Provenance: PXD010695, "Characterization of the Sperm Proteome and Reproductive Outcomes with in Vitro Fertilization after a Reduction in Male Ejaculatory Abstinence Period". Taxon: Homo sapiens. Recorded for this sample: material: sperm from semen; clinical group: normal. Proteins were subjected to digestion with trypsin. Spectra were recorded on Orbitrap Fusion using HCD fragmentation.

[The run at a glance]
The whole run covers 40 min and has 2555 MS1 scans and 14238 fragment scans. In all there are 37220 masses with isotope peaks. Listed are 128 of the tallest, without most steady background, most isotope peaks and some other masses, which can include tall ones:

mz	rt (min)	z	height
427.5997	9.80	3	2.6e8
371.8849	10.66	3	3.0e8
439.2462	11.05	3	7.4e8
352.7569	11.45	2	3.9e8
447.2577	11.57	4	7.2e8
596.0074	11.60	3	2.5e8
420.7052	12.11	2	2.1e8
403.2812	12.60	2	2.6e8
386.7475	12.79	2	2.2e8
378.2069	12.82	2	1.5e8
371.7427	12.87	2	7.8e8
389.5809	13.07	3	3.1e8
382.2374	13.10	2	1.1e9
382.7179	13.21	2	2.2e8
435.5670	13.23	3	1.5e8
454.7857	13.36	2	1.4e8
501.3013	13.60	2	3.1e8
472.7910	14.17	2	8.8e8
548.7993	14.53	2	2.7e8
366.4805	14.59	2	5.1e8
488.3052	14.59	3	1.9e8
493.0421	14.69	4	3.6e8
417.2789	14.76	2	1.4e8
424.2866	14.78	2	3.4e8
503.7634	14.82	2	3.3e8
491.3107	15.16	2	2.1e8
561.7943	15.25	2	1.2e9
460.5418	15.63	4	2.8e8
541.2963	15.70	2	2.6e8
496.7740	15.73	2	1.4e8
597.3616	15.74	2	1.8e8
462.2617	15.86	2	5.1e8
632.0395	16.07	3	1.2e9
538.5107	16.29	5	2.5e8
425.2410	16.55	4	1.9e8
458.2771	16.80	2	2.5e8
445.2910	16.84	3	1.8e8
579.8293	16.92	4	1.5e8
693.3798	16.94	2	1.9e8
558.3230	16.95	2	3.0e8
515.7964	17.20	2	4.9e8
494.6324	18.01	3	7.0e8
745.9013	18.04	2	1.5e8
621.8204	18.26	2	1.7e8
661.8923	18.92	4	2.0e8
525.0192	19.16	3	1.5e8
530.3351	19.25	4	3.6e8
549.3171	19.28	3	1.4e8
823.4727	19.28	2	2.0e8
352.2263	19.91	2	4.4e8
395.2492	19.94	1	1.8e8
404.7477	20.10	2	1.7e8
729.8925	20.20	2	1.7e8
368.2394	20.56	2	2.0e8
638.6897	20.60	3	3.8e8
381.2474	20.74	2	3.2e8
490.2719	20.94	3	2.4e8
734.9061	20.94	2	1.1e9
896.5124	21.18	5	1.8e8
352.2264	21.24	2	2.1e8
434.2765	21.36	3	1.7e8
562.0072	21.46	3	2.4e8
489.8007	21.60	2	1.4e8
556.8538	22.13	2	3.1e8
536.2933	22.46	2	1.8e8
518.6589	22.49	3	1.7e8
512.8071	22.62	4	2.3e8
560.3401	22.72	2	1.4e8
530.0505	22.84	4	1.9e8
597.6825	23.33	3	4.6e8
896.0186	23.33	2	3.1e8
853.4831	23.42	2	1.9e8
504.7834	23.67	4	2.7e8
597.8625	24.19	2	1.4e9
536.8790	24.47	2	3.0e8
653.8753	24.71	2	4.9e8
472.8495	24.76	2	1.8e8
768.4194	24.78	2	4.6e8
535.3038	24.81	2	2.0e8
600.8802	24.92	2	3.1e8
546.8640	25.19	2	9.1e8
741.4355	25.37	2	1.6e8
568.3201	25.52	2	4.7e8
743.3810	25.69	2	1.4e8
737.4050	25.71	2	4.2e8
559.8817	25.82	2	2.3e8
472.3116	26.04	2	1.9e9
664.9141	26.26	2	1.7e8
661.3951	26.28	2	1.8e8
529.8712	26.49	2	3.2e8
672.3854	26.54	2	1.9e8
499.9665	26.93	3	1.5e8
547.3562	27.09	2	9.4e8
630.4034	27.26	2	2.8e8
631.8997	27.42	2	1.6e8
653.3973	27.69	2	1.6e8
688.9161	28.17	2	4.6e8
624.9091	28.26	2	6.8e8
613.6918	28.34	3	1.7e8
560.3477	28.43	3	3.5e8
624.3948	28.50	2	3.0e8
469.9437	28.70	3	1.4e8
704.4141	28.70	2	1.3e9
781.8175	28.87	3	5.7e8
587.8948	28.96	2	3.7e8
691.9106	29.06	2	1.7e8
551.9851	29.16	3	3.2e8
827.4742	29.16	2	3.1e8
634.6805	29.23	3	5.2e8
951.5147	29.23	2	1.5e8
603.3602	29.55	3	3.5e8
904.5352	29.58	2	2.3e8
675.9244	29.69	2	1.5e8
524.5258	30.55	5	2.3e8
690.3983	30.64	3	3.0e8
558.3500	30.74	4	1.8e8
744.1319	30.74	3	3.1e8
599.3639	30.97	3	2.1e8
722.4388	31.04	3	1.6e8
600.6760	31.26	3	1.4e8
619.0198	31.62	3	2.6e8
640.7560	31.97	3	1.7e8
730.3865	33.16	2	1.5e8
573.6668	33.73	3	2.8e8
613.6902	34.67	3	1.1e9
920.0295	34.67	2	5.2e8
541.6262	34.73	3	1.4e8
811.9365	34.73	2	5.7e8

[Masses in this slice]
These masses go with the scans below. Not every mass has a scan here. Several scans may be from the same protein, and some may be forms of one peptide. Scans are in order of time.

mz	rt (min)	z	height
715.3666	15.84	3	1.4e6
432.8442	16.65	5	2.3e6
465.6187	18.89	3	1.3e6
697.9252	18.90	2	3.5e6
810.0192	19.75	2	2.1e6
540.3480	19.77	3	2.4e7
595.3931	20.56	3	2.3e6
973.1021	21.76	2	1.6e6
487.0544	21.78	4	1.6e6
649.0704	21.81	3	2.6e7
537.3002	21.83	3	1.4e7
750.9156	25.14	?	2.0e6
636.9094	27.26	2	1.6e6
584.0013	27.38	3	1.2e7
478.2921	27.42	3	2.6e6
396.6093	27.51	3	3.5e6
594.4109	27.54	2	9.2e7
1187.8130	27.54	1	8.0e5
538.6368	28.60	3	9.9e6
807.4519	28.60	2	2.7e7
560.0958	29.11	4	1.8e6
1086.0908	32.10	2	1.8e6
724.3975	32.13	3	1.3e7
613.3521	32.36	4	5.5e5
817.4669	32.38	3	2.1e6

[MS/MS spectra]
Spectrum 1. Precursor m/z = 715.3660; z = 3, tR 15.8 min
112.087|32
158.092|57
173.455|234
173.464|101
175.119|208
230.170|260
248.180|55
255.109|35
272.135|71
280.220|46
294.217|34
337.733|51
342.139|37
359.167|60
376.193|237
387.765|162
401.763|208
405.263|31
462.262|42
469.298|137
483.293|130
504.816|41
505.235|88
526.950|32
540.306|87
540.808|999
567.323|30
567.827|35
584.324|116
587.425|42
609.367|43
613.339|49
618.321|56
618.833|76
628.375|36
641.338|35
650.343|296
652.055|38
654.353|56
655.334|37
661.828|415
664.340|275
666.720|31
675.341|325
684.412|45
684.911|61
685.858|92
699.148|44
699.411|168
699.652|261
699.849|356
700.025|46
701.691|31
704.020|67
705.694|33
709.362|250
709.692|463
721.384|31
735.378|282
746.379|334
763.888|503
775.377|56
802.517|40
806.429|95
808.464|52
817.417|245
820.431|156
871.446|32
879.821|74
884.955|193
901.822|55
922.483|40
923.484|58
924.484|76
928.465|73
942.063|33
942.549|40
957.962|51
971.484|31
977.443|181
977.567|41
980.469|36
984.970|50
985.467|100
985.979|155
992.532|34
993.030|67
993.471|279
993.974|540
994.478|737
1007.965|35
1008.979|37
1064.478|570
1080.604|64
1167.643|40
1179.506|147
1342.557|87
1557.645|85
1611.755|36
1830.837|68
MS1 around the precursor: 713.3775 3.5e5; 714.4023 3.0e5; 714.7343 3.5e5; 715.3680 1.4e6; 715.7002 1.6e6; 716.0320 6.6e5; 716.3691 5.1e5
Peak assignments:
Imm-R-NH3 112.087
y1-NH3 158.092
y1 175.119
tag ion 230.170
y2-NH3 272.135
b1(2+) 294.217
b2(2+) 337.733
y3-NH3 359.167
y3 376.193
b3(2+) 401.763
b4(2+) 483.293
y4 505.235
b5(2+) 540.808
b6(2+) 584.324
b1 587.425
y5 618.321
b7-H2O(2+) 655.334
b7(2+) 664.340
y6 675.341
b8(2+) 699.849
p-H2O(3+) 709.362
p-NH3(3+) 709.692
b9(2+) 735.378
y7 746.379
b10(2+) 763.888
b3 802.517
y8 817.417
b11(2+) 820.431
b12(2+) 884.955
b13(2+) 928.465
y9 977.443
y10 1064.478
b5 1080.604
b6 1167.643
y11 1179.506
y12 1342.557
y14 1557.645
Plausible peptides:
  [TMT6plex]-K[TMT6plex]SQYDSC[Carbamidomethyl]AAGLESNR - 99%

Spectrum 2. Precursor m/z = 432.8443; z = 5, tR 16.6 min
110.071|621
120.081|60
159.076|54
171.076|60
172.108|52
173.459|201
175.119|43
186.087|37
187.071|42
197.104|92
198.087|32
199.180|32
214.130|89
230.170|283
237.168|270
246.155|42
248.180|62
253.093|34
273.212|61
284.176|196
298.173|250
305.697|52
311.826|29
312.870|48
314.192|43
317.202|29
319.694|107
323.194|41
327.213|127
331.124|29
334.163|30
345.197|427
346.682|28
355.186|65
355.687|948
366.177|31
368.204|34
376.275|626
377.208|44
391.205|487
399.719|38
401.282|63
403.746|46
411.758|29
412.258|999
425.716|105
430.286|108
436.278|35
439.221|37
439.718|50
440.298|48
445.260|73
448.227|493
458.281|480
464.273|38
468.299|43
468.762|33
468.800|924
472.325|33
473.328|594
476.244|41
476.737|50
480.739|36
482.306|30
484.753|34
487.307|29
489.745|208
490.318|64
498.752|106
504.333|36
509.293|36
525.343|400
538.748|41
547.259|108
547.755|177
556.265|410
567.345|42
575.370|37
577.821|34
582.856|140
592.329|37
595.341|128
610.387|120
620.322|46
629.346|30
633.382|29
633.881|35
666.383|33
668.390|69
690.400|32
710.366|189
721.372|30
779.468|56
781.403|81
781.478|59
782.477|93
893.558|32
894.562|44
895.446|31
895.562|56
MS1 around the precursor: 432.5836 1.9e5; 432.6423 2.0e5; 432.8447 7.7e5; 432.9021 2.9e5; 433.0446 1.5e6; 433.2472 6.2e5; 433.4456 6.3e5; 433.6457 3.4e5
Peak assignments:
Imm-H 110.071
DA-CO internal 159.076
AN internal 186.087
DA internal 187.071
GR internal 214.130
tag ion 230.170
y2(2+) 237.168
HD internal 253.093
b3(2+) 298.173
y3(2+) 305.697
y6(3+) 312.870
a1 317.202
IGR internal 327.213
NTD internal 331.124
b1 345.197
b4-H2O(2+) 346.682
b4(2+) 355.687
LHD internal 366.177
y1 376.275
b5(2+) 391.205
y5-NH3(2+) 403.746
y5(2+) 412.258
a2 430.286
b6-H2O(2+) 439.221
b6-NH3(2+) 439.718
LIGR internal 440.298
b6(2+) 448.227
b2 458.281
IGRH internal 464.273
y6(2+) 468.800
y2 473.328
b7-H2O(2+) 489.745
b7(2+) 498.752
y7(2+) 525.343
b8-H2O(2+) 547.259
b8-NH3(2+) 547.755
b8(2+) 556.265
a3 567.345
y8(2+) 582.856
b3 595.341
y3 610.387
y9(2+) 633.382
y9(2+)+i 633.881
y10(2+) 690.400
b4 710.366
b5 781.403
b6 895.446
Plausible peptides:
  [TMT6plex]-DLHDANTDLIGRHPK[TMT6plex] - 99%

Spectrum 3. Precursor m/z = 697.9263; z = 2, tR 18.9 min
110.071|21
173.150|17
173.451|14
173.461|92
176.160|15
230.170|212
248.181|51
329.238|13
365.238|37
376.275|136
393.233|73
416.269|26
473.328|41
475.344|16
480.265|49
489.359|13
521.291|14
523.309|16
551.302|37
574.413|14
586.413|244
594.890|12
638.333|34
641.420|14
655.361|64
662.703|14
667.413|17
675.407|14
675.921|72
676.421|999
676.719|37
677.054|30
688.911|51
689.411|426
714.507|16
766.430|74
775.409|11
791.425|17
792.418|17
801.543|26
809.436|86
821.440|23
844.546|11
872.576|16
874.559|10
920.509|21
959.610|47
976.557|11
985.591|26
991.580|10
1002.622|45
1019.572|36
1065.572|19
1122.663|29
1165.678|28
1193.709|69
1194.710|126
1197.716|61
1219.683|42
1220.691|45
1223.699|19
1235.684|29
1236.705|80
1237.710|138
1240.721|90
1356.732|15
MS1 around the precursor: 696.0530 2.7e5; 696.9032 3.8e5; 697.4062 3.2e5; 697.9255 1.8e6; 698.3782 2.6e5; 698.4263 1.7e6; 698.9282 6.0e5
Peak assignments:
tag ion 230.170
a1 365.238
y1 376.275
b1 393.233
y2 475.344
b2 521.291
y3 574.413
p-H2O(2+) 688.911
p-NH3(2+) 689.411
b5 821.440
y6 874.559
b6 920.509
y7-NH3 985.591
a7 991.580
y7 1002.622
b7 1019.572
Plausible peptides:
  [TMT6plex]-YQSNVVVK[TMT6plex] - 99%

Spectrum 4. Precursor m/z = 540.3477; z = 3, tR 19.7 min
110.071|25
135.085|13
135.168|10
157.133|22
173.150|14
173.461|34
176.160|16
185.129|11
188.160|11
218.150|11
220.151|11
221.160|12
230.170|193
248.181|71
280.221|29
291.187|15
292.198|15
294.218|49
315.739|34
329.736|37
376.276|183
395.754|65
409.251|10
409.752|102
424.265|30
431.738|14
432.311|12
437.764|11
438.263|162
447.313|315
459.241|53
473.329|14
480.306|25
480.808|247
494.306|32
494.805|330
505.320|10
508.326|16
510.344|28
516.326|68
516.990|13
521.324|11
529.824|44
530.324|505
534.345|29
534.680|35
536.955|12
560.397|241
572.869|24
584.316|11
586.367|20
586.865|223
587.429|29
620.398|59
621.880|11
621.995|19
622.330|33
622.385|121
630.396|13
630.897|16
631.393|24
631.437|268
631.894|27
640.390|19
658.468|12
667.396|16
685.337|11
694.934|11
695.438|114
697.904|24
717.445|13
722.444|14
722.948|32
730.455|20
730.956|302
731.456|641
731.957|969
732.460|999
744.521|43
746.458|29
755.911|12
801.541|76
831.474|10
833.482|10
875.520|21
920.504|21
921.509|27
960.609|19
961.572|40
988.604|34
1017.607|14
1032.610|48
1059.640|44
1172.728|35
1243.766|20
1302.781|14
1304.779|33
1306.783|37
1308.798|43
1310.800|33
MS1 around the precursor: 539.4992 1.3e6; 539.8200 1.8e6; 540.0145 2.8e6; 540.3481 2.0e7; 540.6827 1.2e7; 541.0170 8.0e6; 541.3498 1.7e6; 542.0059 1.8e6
Peak assignments:
tag ion 230.170
b1(2+) 294.218
b2(2+) 329.736
y1 376.276
b3(2+) 409.752
b4(2+) 438.263
y2 447.313
b5(2+) 494.805
b6-H2O(2+) 521.324
b6(2+) 530.324
p-H2O(3+) 534.345
p-H2O(3+)+i 534.680
y3 560.397
b7(2+) 586.865
b1 587.429
b8(2+) 622.385
y4 631.437
b2 658.468
y5 744.521
y6 801.541
b4 875.520
a5 960.609
y7 961.572
b5 988.604
y8 1032.610
b6 1059.640
b7 1172.728
b8 1243.766
Plausible peptides:
  [TMT6plex]-K[TMT6plex]AC[Carbamidomethyl]GLALAK[TMT6plex] - 99%

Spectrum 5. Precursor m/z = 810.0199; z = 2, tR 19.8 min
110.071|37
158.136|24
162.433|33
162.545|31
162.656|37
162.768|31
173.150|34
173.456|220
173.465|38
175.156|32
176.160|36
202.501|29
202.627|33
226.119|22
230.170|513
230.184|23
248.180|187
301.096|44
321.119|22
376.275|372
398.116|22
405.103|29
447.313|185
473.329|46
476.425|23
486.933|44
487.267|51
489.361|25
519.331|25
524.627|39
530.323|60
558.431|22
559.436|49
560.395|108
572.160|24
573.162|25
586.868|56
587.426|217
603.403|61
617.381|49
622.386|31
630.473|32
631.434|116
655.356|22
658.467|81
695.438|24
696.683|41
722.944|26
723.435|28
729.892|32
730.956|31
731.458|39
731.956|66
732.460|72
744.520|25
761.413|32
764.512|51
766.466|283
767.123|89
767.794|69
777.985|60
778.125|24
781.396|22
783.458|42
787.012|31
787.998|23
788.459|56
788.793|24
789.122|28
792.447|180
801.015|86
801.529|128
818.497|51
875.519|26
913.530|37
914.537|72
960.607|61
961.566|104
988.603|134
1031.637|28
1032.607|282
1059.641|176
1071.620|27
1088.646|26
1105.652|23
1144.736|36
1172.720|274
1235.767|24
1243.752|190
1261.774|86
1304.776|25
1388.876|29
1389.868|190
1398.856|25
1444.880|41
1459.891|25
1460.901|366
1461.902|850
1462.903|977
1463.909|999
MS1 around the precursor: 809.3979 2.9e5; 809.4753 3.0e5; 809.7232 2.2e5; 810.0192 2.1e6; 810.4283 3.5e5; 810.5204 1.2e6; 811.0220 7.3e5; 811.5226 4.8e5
Same neutral mass as scan 4, at another charge and at about the same time. Shared peaks include that scan's y1, y2, y3, y4, y5, y6, y7 and y8.
Peak assignments:
tag ion 230.170
y1 376.275
y2 447.313
b6(2+) 530.323
a1 559.436
y3 560.395
b7(2+) 586.868
b1 587.426
b8(2+) 622.386
a2 630.473
y4 631.434
b2 658.467
y5 744.520
p-H2O(2+) 801.015
y6 801.529
b3 818.497
b4 875.519
a5 960.607
y7 961.566
b5 988.603
a6 1031.637
y8 1032.607
b6 1059.641
b7 1172.720
b8 1243.752
Plausible peptides:
  [TMT6plex]-K[TMT6plex]AC[Carbamidomethyl]GLALAK[TMT6plex] - 99%

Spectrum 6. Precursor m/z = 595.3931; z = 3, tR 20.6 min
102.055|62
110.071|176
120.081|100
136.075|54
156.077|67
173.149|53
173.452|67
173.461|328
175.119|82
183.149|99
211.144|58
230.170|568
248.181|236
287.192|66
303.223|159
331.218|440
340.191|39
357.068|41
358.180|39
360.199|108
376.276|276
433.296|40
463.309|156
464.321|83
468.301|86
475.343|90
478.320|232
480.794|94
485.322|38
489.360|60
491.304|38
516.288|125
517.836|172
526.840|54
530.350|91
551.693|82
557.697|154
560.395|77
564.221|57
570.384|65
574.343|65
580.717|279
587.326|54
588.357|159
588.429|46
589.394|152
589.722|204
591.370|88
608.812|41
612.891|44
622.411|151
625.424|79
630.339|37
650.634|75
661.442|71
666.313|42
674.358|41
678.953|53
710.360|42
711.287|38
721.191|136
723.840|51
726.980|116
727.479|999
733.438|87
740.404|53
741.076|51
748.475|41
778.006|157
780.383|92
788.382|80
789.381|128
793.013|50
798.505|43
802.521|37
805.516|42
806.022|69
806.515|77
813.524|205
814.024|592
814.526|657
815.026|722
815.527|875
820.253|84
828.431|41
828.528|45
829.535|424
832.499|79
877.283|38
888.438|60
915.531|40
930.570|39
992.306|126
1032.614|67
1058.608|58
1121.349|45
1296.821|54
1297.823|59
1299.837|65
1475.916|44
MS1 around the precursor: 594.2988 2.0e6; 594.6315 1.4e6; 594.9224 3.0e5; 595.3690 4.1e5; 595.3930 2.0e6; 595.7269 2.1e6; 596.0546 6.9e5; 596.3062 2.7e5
Peak assignments:
tag ion 230.170
a1 303.223
b1 331.218
b5(2+) 478.320
y10(3+) 485.322
y2 489.360
b6-H2O(2+) 517.836
TAK[TMT6plex] internal 530.350
y3 560.395
p-H2O(3+) 589.394
p-NH3(3+) 589.722
b8(2+) 612.891
y8(2+) 622.411
PIGK[TMT6plex] internal 625.424
y4 661.442
y9(2+) 678.953
y10(2+) 727.479
y6 829.535
Plausible peptides:
  [TMT6plex]-TPIGK[TMT6plex]PATAK[TMT6plex]L - 99%

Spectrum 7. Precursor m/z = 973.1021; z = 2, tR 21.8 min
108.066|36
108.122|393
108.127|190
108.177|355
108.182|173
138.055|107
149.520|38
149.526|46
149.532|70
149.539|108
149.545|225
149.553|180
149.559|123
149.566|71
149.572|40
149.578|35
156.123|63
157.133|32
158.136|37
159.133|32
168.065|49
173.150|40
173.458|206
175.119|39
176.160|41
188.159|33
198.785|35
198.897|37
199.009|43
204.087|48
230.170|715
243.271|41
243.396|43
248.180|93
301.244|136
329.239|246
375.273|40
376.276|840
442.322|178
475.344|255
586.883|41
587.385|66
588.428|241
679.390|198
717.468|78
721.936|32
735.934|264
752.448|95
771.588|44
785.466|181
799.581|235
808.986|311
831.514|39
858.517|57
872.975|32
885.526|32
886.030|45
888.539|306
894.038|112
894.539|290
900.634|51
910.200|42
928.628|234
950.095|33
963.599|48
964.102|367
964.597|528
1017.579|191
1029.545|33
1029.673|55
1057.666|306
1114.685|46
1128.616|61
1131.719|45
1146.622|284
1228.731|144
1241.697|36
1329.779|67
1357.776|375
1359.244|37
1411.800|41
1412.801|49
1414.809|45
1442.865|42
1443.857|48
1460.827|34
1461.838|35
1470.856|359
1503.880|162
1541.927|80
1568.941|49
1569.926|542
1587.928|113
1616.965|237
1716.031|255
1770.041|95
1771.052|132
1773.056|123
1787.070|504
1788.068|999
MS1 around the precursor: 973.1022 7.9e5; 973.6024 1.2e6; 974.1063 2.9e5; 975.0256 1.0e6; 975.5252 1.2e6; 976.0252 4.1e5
Peak assignments:
tag ion 230.170
a1 301.244
b1 329.239
y1 376.276
b2 442.322
y2 475.344
y3 588.428
b8(2+) 679.390
y4 717.468
b9(2+) 735.934
y9(2+) 752.448
a3 771.588
b10(2+) 785.466
b3 799.581
y10(2+) 808.986
y5 831.514
y6 888.539
a4 900.634
b4 928.628
p-H2O(2+) 964.102
p-NH3(2+) 964.597
y7 1017.579
a5 1029.673
b5 1057.666
b6 1114.685
y8-H2O 1128.616
y8 1146.622
b7 1228.731
a8 1329.779
b8 1357.776
a9 1442.865
a9+i 1443.857
b9 1470.856
y9 1503.880
a10 1541.927
b10 1569.926
y10 1616.965
Plausible peptides:
  [TMT6plex]-VLK[TMT6plex]EEGNELVK[TMT6plex] - 99%

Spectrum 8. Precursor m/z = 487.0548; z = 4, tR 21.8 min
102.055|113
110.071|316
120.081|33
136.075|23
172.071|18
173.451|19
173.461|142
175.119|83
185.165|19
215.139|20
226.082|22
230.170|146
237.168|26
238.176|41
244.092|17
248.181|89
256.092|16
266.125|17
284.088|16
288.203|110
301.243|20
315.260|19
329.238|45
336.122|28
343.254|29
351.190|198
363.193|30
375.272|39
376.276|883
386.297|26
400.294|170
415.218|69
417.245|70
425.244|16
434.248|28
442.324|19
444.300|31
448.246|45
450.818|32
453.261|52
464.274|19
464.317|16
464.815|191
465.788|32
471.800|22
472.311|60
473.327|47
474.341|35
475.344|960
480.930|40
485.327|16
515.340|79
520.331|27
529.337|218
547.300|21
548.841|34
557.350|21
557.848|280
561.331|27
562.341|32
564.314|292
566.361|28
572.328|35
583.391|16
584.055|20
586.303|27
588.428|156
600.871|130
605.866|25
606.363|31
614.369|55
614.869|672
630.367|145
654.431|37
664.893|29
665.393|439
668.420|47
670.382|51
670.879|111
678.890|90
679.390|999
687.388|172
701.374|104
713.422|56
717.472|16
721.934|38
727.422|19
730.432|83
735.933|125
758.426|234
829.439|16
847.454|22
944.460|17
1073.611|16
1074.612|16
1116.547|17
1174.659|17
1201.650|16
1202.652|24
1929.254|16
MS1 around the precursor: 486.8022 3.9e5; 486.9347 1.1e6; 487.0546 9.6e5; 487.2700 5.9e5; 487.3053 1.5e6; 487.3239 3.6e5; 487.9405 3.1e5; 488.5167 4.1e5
Same neutral mass as scan 7, at another charge and at about the same time. Shared peaks include that scan's b1, b2, b8(2+), b9(2+), y1, y2, y3 and y4.
Peak assignments:
Imm-E 102.055
GN internal 172.071
NE-H2O internal 226.082
tag ion 230.170
y2(2+) 238.176
NE internal 244.092
a1 301.243
b1 329.238
y1 376.276
b3(2+) 400.294
b2 442.324
b4(2+) 464.815
y2 475.344
b5-H2O(2+) 520.331
b5(2+) 529.337
b6-H2O(2+) 548.841
b6(2+) 557.848
y3 588.428
b7-H2O(2+) 605.866
b7-H2O(2+)+i 606.363
b7(2+) 614.869
b8-H2O(2+) 670.382
b8-NH3(2+) 670.879
b8(2+) 679.390
y4 717.472
b9-NH3(2+) 727.422
b9(2+) 735.933
Plausible peptides:
  [TMT6plex]-VLK[TMT6plex]EEGNELVK[TMT6plex] - 99%

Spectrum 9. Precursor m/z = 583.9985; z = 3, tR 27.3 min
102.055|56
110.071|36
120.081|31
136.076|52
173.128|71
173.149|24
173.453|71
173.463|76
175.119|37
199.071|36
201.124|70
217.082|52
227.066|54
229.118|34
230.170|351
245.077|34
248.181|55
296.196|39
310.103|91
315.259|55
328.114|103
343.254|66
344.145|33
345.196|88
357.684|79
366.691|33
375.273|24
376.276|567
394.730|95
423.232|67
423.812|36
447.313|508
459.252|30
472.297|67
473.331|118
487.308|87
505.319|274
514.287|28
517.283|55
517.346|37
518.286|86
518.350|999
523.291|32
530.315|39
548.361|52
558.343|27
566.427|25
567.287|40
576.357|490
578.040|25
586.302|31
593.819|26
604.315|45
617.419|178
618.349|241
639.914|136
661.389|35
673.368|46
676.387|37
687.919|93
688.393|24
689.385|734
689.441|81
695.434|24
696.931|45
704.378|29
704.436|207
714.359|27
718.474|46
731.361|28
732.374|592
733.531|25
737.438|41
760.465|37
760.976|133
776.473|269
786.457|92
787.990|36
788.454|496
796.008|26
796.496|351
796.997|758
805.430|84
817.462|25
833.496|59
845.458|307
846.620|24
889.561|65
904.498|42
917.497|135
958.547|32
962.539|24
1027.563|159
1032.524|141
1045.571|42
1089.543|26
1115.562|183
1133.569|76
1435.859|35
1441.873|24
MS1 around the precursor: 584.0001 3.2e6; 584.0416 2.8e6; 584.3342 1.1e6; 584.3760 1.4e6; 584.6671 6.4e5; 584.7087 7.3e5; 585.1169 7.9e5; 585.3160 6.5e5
Peak assignments:
Imm-E 102.055
tag ion 230.170
VED internal 344.145
y1 376.276
y2 447.313
b3 487.308
y3 518.350
y4 617.419
b4 618.349
a5 661.389
b5 689.385
b6 788.454
y6 833.496
b7 917.497
y7 962.539
b8 1032.524
b9-H2O 1115.562
b9 1133.569
Plausible peptides:
  [TMT6plex]-SLGMAVEDTVAAK[TMT6plex] - 98%
Likely co-fragmented peptide: [TMT6plex]-IEGFEVLK[TMT6plex]K[TMT6plex], 3+, precursor 584.04. Ions: b2 472.297, b4 676.387, y2 733.531, b5 805.430, y3 846.620, b6 904.498

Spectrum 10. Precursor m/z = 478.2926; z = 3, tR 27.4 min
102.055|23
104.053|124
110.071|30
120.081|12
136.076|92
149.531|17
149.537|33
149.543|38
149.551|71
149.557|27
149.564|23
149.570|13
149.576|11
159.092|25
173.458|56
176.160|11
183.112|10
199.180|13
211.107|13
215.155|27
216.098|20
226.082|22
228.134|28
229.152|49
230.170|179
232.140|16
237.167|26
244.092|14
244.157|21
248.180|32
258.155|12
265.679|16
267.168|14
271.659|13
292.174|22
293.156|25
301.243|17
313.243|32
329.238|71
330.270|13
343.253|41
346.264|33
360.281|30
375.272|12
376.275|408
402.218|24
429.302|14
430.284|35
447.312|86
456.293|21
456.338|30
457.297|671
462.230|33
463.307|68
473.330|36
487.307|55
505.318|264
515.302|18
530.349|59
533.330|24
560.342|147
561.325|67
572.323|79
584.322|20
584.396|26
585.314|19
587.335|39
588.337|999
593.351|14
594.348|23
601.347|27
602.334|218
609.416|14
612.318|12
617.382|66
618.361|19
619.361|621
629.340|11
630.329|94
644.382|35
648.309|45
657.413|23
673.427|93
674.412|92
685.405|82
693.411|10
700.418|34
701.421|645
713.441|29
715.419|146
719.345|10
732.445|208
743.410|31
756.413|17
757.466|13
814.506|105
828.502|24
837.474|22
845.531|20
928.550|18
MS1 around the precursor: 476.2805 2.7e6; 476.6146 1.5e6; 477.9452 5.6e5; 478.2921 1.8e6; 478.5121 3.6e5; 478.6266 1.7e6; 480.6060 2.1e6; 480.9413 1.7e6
Peak assignments:
Imm-E 102.055
Imm-M 104.053
NE-CO internal 216.098
NE-H2O internal 226.082
LN internal 228.134
tag ion 230.170
NE internal 244.092
y2-H2O(2+) 244.157
a1 301.243
b1 329.238
y1 376.275
a2 429.302
b2 457.297
y2-H2O 487.307
y2 505.318
a3 560.342
b3 588.337
y3-H2O 601.347
y3-NH3 602.334
y3 619.361
a4 673.427
b4 701.421
y4-NH3 715.419
y4 732.445
b5 814.506
y5-NH3 828.502
y5 845.531
b6 928.550
Plausible peptides:
  [TMT6plex]-VQMLLNEK[TMT6plex] - 99%

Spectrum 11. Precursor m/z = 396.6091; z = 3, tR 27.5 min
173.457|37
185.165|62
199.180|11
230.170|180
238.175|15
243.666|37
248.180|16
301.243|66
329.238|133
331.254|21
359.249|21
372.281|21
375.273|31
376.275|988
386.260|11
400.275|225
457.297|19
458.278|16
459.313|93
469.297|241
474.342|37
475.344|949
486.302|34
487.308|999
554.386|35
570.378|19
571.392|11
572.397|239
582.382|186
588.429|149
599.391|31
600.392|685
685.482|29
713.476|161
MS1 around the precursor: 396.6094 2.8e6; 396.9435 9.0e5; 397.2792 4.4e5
Peak assignments:
tag ion 230.170
y2(2+) 238.175
a1 301.243
b1 329.238
y1-NH3 359.249
a2 372.281
y1 376.275
y5-NH3(2+) 386.260
b2 400.275
a3 459.313
b3-H2O 469.297
y2 475.344
b3 487.308
a4 572.397
b4-H2O 582.382
y3 588.429
b4 600.392
a5 685.482
b5 713.476
Plausible peptides:
  [TMT6plex]-VASLLVK[TMT6plex] - 98%

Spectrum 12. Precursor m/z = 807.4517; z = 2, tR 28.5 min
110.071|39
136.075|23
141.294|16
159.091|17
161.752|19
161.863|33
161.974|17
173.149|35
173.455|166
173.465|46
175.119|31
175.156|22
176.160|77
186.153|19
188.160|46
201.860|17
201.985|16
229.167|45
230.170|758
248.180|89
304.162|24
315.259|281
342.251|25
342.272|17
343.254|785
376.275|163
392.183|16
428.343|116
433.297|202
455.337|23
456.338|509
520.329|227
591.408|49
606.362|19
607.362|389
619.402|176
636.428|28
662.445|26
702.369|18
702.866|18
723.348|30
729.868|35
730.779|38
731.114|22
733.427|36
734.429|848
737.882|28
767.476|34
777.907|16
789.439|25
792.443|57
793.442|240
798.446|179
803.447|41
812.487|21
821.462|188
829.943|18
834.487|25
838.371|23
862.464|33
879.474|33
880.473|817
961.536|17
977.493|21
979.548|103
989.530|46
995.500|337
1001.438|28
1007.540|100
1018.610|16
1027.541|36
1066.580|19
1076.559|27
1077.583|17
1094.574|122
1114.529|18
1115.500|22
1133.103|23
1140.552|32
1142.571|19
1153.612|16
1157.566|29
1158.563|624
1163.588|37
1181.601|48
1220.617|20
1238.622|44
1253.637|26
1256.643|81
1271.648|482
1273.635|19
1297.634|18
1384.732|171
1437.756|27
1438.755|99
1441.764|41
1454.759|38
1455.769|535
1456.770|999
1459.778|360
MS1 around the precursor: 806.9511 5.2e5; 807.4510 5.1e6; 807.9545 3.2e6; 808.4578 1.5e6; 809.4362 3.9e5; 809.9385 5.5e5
Peak assignments:
Imm-Y 136.075
Imm-W 159.091
tag ion 230.170
a1 315.259
b1 343.254
y1 376.275
IYD internal 392.183
a2 428.343
y2 433.297
b2 456.338
y3 520.329
a3 591.408
y4 607.362
b3 619.402
b4 734.429
y5 793.442
p-H2O(2+) 798.446
b5-H2O 803.447
b5 821.462
y6-H2O 862.464
y6 880.473
y7-H2O 977.493
a6 979.548
b6-H2O 989.530
y7 995.500
b6 1007.540
a7 1066.580
b7-H2O 1076.559
b7 1094.574
y8-H2O 1140.552
a8 1153.612
y8 1158.563
b8-H2O 1163.588
b8 1181.601
b9-H2O 1220.617
b9 1238.622
y9-H2O 1253.637
y9 1271.648
Plausible peptides:
  [TMT6plex]-LIYDSWSSGK[TMT6plex] - 99%

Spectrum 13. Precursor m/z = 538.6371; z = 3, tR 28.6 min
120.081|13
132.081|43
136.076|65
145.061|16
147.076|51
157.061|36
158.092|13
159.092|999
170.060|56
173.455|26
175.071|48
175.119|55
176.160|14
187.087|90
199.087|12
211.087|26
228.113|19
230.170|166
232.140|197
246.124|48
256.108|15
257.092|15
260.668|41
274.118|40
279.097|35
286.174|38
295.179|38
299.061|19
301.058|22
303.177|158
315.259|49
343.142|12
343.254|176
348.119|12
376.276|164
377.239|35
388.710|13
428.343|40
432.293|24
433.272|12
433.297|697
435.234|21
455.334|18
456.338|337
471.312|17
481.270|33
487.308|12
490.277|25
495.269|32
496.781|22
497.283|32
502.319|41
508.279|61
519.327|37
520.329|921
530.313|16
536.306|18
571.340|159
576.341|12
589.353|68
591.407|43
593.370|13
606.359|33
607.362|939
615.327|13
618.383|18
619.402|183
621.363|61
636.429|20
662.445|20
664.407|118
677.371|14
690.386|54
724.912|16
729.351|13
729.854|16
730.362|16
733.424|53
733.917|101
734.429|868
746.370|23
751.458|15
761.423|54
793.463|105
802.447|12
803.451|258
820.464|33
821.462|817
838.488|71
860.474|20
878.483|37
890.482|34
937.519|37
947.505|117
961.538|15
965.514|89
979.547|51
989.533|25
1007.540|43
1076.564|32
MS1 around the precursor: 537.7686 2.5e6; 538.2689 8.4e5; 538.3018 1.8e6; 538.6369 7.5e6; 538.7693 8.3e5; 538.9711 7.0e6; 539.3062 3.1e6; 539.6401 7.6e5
Same neutral mass as scan 12, at another charge and at about the same time. The peaks in common include scan 12's b3, b4, b5, b6, y1, y2, y3 and y4.
Peak assignments:
Imm-Y 136.076
SG internal 145.061
SS-CO internal 147.076
SS-H2O internal 157.061
Imm-W 159.092
SS internal 175.071
tag ion 230.170
SW-CO internal 246.124
SW-H2O internal 256.108
y3(2+) 260.668
SW internal 274.118
YD internal 279.097
y4-H2O(2+) 295.179
a1 315.259
b1 343.254
y1 376.276
y5-NH3(2+) 388.710
a2 428.343
y2 433.297
b2 456.338
y3-H2O 502.319
y3 520.329
y4-H2O 589.353
a3 591.407
y4 607.362
b3 619.402
b4 734.429
a5 793.463
b5-H2O 803.451
b5 821.462
a6 979.547
b6-H2O 989.533
b6 1007.540
b7-H2O 1076.564
Plausible peptides:
  [TMT6plex]-LIYDSWSSGK[TMT6plex] - 99%

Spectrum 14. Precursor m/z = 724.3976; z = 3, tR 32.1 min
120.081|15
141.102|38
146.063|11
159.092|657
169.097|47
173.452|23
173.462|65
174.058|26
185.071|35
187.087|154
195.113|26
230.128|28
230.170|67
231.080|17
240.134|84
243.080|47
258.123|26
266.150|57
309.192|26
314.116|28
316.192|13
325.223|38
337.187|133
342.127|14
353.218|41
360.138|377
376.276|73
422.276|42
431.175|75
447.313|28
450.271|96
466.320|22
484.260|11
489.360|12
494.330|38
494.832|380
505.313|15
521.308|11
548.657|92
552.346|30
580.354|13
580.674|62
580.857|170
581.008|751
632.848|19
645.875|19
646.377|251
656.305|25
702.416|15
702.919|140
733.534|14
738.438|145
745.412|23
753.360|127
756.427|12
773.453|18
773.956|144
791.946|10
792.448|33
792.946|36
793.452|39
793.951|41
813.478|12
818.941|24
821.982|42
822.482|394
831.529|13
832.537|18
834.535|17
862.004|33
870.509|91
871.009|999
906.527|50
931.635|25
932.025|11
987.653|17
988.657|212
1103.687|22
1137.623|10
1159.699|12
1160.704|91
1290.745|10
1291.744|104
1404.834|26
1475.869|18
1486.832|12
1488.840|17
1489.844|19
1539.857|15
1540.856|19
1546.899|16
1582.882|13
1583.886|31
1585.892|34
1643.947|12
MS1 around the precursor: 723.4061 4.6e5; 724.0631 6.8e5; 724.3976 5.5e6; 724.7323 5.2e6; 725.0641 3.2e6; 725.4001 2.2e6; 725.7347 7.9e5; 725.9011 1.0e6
Peak assignments:
AP-CO internal 141.102
a1 146.063
Imm-W 159.092
AP internal 169.097
b1 174.058
PP internal 195.113
WA-CO internal 230.128
tag ion 230.170
PAA internal 240.134
WA internal 258.123
APP internal 266.150
APPA internal 337.187
b2-H2O 342.127
PAAI internal 353.218
b2 360.138
y1 376.276
b3 431.175
PPAAI internal 450.271
y4(2+) 466.320
PAAIM internal 484.260
y5(2+) 494.832
y6(2+) 552.346
y7(2+) 580.857
y13(3+) 581.008
y8(2+) 646.377
y9(2+) 702.919
y2 733.534
y10(2+) 738.438
y11(2+) 773.956
y12-H2O(2+) 813.478
y12(2+) 822.482
y13-H2O(2+) 862.004
y13(2+) 871.009
y14(2+) 906.527
y4 931.635
y5 988.657
y6 1103.687
y7 1160.704
y8 1291.744
y9 1404.834
y10 1475.869
y11 1546.899
y12 1643.947
Plausible peptides:
  [Acetyl]-MWAPPAAIMGDGPTK[TMT6plex]K[TMT6plex] - 99%

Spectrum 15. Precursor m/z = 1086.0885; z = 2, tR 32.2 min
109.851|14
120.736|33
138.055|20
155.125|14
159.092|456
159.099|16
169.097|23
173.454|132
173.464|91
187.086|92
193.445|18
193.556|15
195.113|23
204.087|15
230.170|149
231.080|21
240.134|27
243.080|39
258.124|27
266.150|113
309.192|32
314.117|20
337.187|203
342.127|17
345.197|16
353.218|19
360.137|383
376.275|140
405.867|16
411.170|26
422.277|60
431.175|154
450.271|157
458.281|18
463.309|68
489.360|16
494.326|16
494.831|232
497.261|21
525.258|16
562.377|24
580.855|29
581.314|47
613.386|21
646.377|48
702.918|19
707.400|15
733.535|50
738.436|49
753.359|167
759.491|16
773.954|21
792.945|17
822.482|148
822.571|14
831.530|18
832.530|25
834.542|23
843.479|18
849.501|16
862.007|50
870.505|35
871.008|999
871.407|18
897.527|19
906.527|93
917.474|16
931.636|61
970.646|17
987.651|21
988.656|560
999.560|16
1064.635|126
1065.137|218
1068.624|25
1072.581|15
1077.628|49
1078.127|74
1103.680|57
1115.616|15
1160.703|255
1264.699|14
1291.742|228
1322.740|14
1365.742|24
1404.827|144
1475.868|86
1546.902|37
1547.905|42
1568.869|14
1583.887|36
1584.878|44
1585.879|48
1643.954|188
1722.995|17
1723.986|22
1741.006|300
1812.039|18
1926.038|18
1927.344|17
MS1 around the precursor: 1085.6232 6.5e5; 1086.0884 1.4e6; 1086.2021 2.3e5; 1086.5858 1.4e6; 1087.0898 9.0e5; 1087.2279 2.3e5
Same neutral mass as scan 14, at another charge and at about the same time. Recurring here: that scan's y10, y10(2+), y11, y11(2+), y12, y12(2+), y13(2+) and y14(2+).
Peak assignments:
Imm-W 159.092
AP internal 169.097
PP internal 195.113
tag ion 230.170
PAA internal 240.134
WA internal 258.124
APP internal 266.150
APPA internal 337.187
b2-H2O 342.127
PAAI internal 353.218
b2 360.137
y1 376.275
b3 431.175
PPAAI internal 450.271
PPAAIM internal 581.314
GPTK[TMT6plex] internal 613.386
y8(2+) 646.377
y9(2+) 702.918
y2 733.535
y10(2+) 738.436
y11(2+) 773.954
y12(2+) 822.482
y13-H2O(2+) 862.007
y13(2+) 871.008
y14-H2O(2+) 897.527
y14(2+) 906.527
y4 931.636
y5-H2O 970.646
y5 988.656
y15(2+) 999.560
y6 1103.680
y7 1160.703
y8 1291.742
y9 1404.827
y10 1475.868
y11 1546.902
y11+i 1547.905
y12 1643.954
y13-H2O 1722.995
y13-NH3 1723.986
y13 1741.006
y14 1812.039
Plausible peptides:
  [Acetyl]-MWAPPAAIMGDGPTK[TMT6plex]K[TMT6plex] - 99%

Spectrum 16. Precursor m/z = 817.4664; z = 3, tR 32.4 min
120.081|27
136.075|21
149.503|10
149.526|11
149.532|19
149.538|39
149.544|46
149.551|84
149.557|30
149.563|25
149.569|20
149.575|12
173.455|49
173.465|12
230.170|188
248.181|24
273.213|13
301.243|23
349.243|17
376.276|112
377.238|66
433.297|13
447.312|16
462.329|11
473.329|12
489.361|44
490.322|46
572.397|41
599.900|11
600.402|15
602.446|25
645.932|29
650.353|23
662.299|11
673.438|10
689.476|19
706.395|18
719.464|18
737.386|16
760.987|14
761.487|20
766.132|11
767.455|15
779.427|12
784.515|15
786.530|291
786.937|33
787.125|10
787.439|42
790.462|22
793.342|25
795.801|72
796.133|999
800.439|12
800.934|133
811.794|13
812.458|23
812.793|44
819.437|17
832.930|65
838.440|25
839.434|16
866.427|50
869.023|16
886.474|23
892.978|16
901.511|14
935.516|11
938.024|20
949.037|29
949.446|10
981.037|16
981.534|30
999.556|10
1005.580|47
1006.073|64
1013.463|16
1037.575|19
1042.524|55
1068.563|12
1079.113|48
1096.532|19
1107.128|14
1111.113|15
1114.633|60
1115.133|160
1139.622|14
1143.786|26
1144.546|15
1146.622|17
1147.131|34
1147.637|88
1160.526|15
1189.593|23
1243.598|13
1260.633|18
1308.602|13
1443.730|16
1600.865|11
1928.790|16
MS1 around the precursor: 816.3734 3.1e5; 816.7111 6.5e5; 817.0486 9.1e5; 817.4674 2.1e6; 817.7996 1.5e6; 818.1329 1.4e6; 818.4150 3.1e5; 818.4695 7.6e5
Peak assignments:
Imm-F 120.081
tag ion 230.170
a1 349.243
y1 376.276
b1 377.238
a2 462.329
y2 489.361
b2 490.322
y6(2+) 572.397
y3 602.446
y7(2+) 645.932
b3 650.353
y4 689.476
y8(2+) 719.464
b4 737.386
y5 786.530
p-CH4SO(3+) 796.133
p-NH3(3+) 811.794
b9(2+) 832.930
b5 866.427
y12-CH4SO(2+) 949.037
y12(2+) 981.037
y12(2+)+i 981.534
y13-CH4SO(2+) 1005.580
y13-CH4SO(2+)+i 1006.073
b6 1013.463
y13(2+) 1037.575
b7-CH4SO 1096.532
y6 1143.786
b7 1160.526
b8-CH4SO 1243.598
b9-CH4SO 1600.865
Plausible peptides:
  [TMT6plex]-FLC[Carbamidomethyl]SEM[Oxidation]FFK[TMT6plex]PSLIK[TMT6plex] - 99%

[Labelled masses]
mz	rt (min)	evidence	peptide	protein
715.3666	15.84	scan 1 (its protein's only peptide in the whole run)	[TMT6plex]-K[TMT6plex]SQYDSC[Carbamidomethyl]AAGLESNR	IFT81 (rests on one peptide)
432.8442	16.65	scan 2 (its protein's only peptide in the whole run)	[TMT6plex]-DLHDANTDLIGRHPK[TMT6plex]	SLC16A1 (rests on one peptide)
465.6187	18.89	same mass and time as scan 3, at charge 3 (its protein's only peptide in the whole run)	[TMT6plex]-YQSNVVVK[TMT6plex]	OLFM2 (rests on one peptide)
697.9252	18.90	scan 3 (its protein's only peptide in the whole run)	[TMT6plex]-YQSNVVVK[TMT6plex]	OLFM2 (rests on one peptide)
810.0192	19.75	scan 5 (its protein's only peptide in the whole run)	[TMT6plex]-K[TMT6plex]AC[Carbamidomethyl]GLALAK[TMT6plex]	TKTL1 (rests on one peptide)
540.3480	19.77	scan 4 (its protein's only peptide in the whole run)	[TMT6plex]-K[TMT6plex]AC[Carbamidomethyl]GLALAK[TMT6plex]	TKTL1 (rests on one peptide)
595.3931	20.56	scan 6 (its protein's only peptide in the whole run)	[TMT6plex]-TPIGK[TMT6plex]PATAK[TMT6plex]L	GNPAT (rests on one peptide)
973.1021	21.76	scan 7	[TMT6plex]-VLK[TMT6plex]EEGNELVK[TMT6plex]	TOMM34
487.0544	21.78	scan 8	[TMT6plex]-VLK[TMT6plex]EEGNELVK[TMT6plex]	TOMM34
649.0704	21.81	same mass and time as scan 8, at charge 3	[TMT6plex]-VLK[TMT6plex]EEGNELVK[TMT6plex]	TOMM34
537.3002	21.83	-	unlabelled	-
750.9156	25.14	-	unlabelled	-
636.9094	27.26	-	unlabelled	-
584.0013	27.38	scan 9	[TMT6plex]-SLGMAVEDTVAAK[TMT6plex]	CRYM
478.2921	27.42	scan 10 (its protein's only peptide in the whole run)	[TMT6plex]-VQMLLNEK[TMT6plex]	MINPP1 (rests on one peptide)
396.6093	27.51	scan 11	[TMT6plex]-VASLLVK[TMT6plex]	HPRT1 (or a close relative)
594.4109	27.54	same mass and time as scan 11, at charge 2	[TMT6plex]-VASLLVK[TMT6plex]	HPRT1 (or a close relative)
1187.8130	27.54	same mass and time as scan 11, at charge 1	[TMT6plex]-VASLLVK[TMT6plex]	HPRT1 (or a close relative)
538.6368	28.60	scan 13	[TMT6plex]-LIYDSWSSGK[TMT6plex]	CRYM
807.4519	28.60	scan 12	[TMT6plex]-LIYDSWSSGK[TMT6plex]	CRYM
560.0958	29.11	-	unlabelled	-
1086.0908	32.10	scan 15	[Acetyl]-MWAPPAAIMGDGPTK[TMT6plex]K[TMT6plex]	ACTL7A
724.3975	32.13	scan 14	[Acetyl]-MWAPPAAIMGDGPTK[TMT6plex]K[TMT6plex]	ACTL7A
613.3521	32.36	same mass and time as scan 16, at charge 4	[TMT6plex]-FLC[Carbamidomethyl]SEM[Oxidation]FFK[TMT6plex]PSLIK[TMT6plex]	ACTL7A
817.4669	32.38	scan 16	[TMT6plex]-FLC[Carbamidomethyl]SEM[Oxidation]FFK[TMT6plex]PSLIK[TMT6plex]	ACTL7A

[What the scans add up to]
- Scans 9, 12 and 13: 2 peptides of Ketimine reductase mu-crystallin (CRYM, Q14894). These scans cover residues 292-314 of its 314 residues.
- Scans 14, 15 and 16: 2 peptides of Actin-like protein 7A (ACTL7A, Q9Y615). These scans cover residues 1-16 and 316-329 of its 435 residues.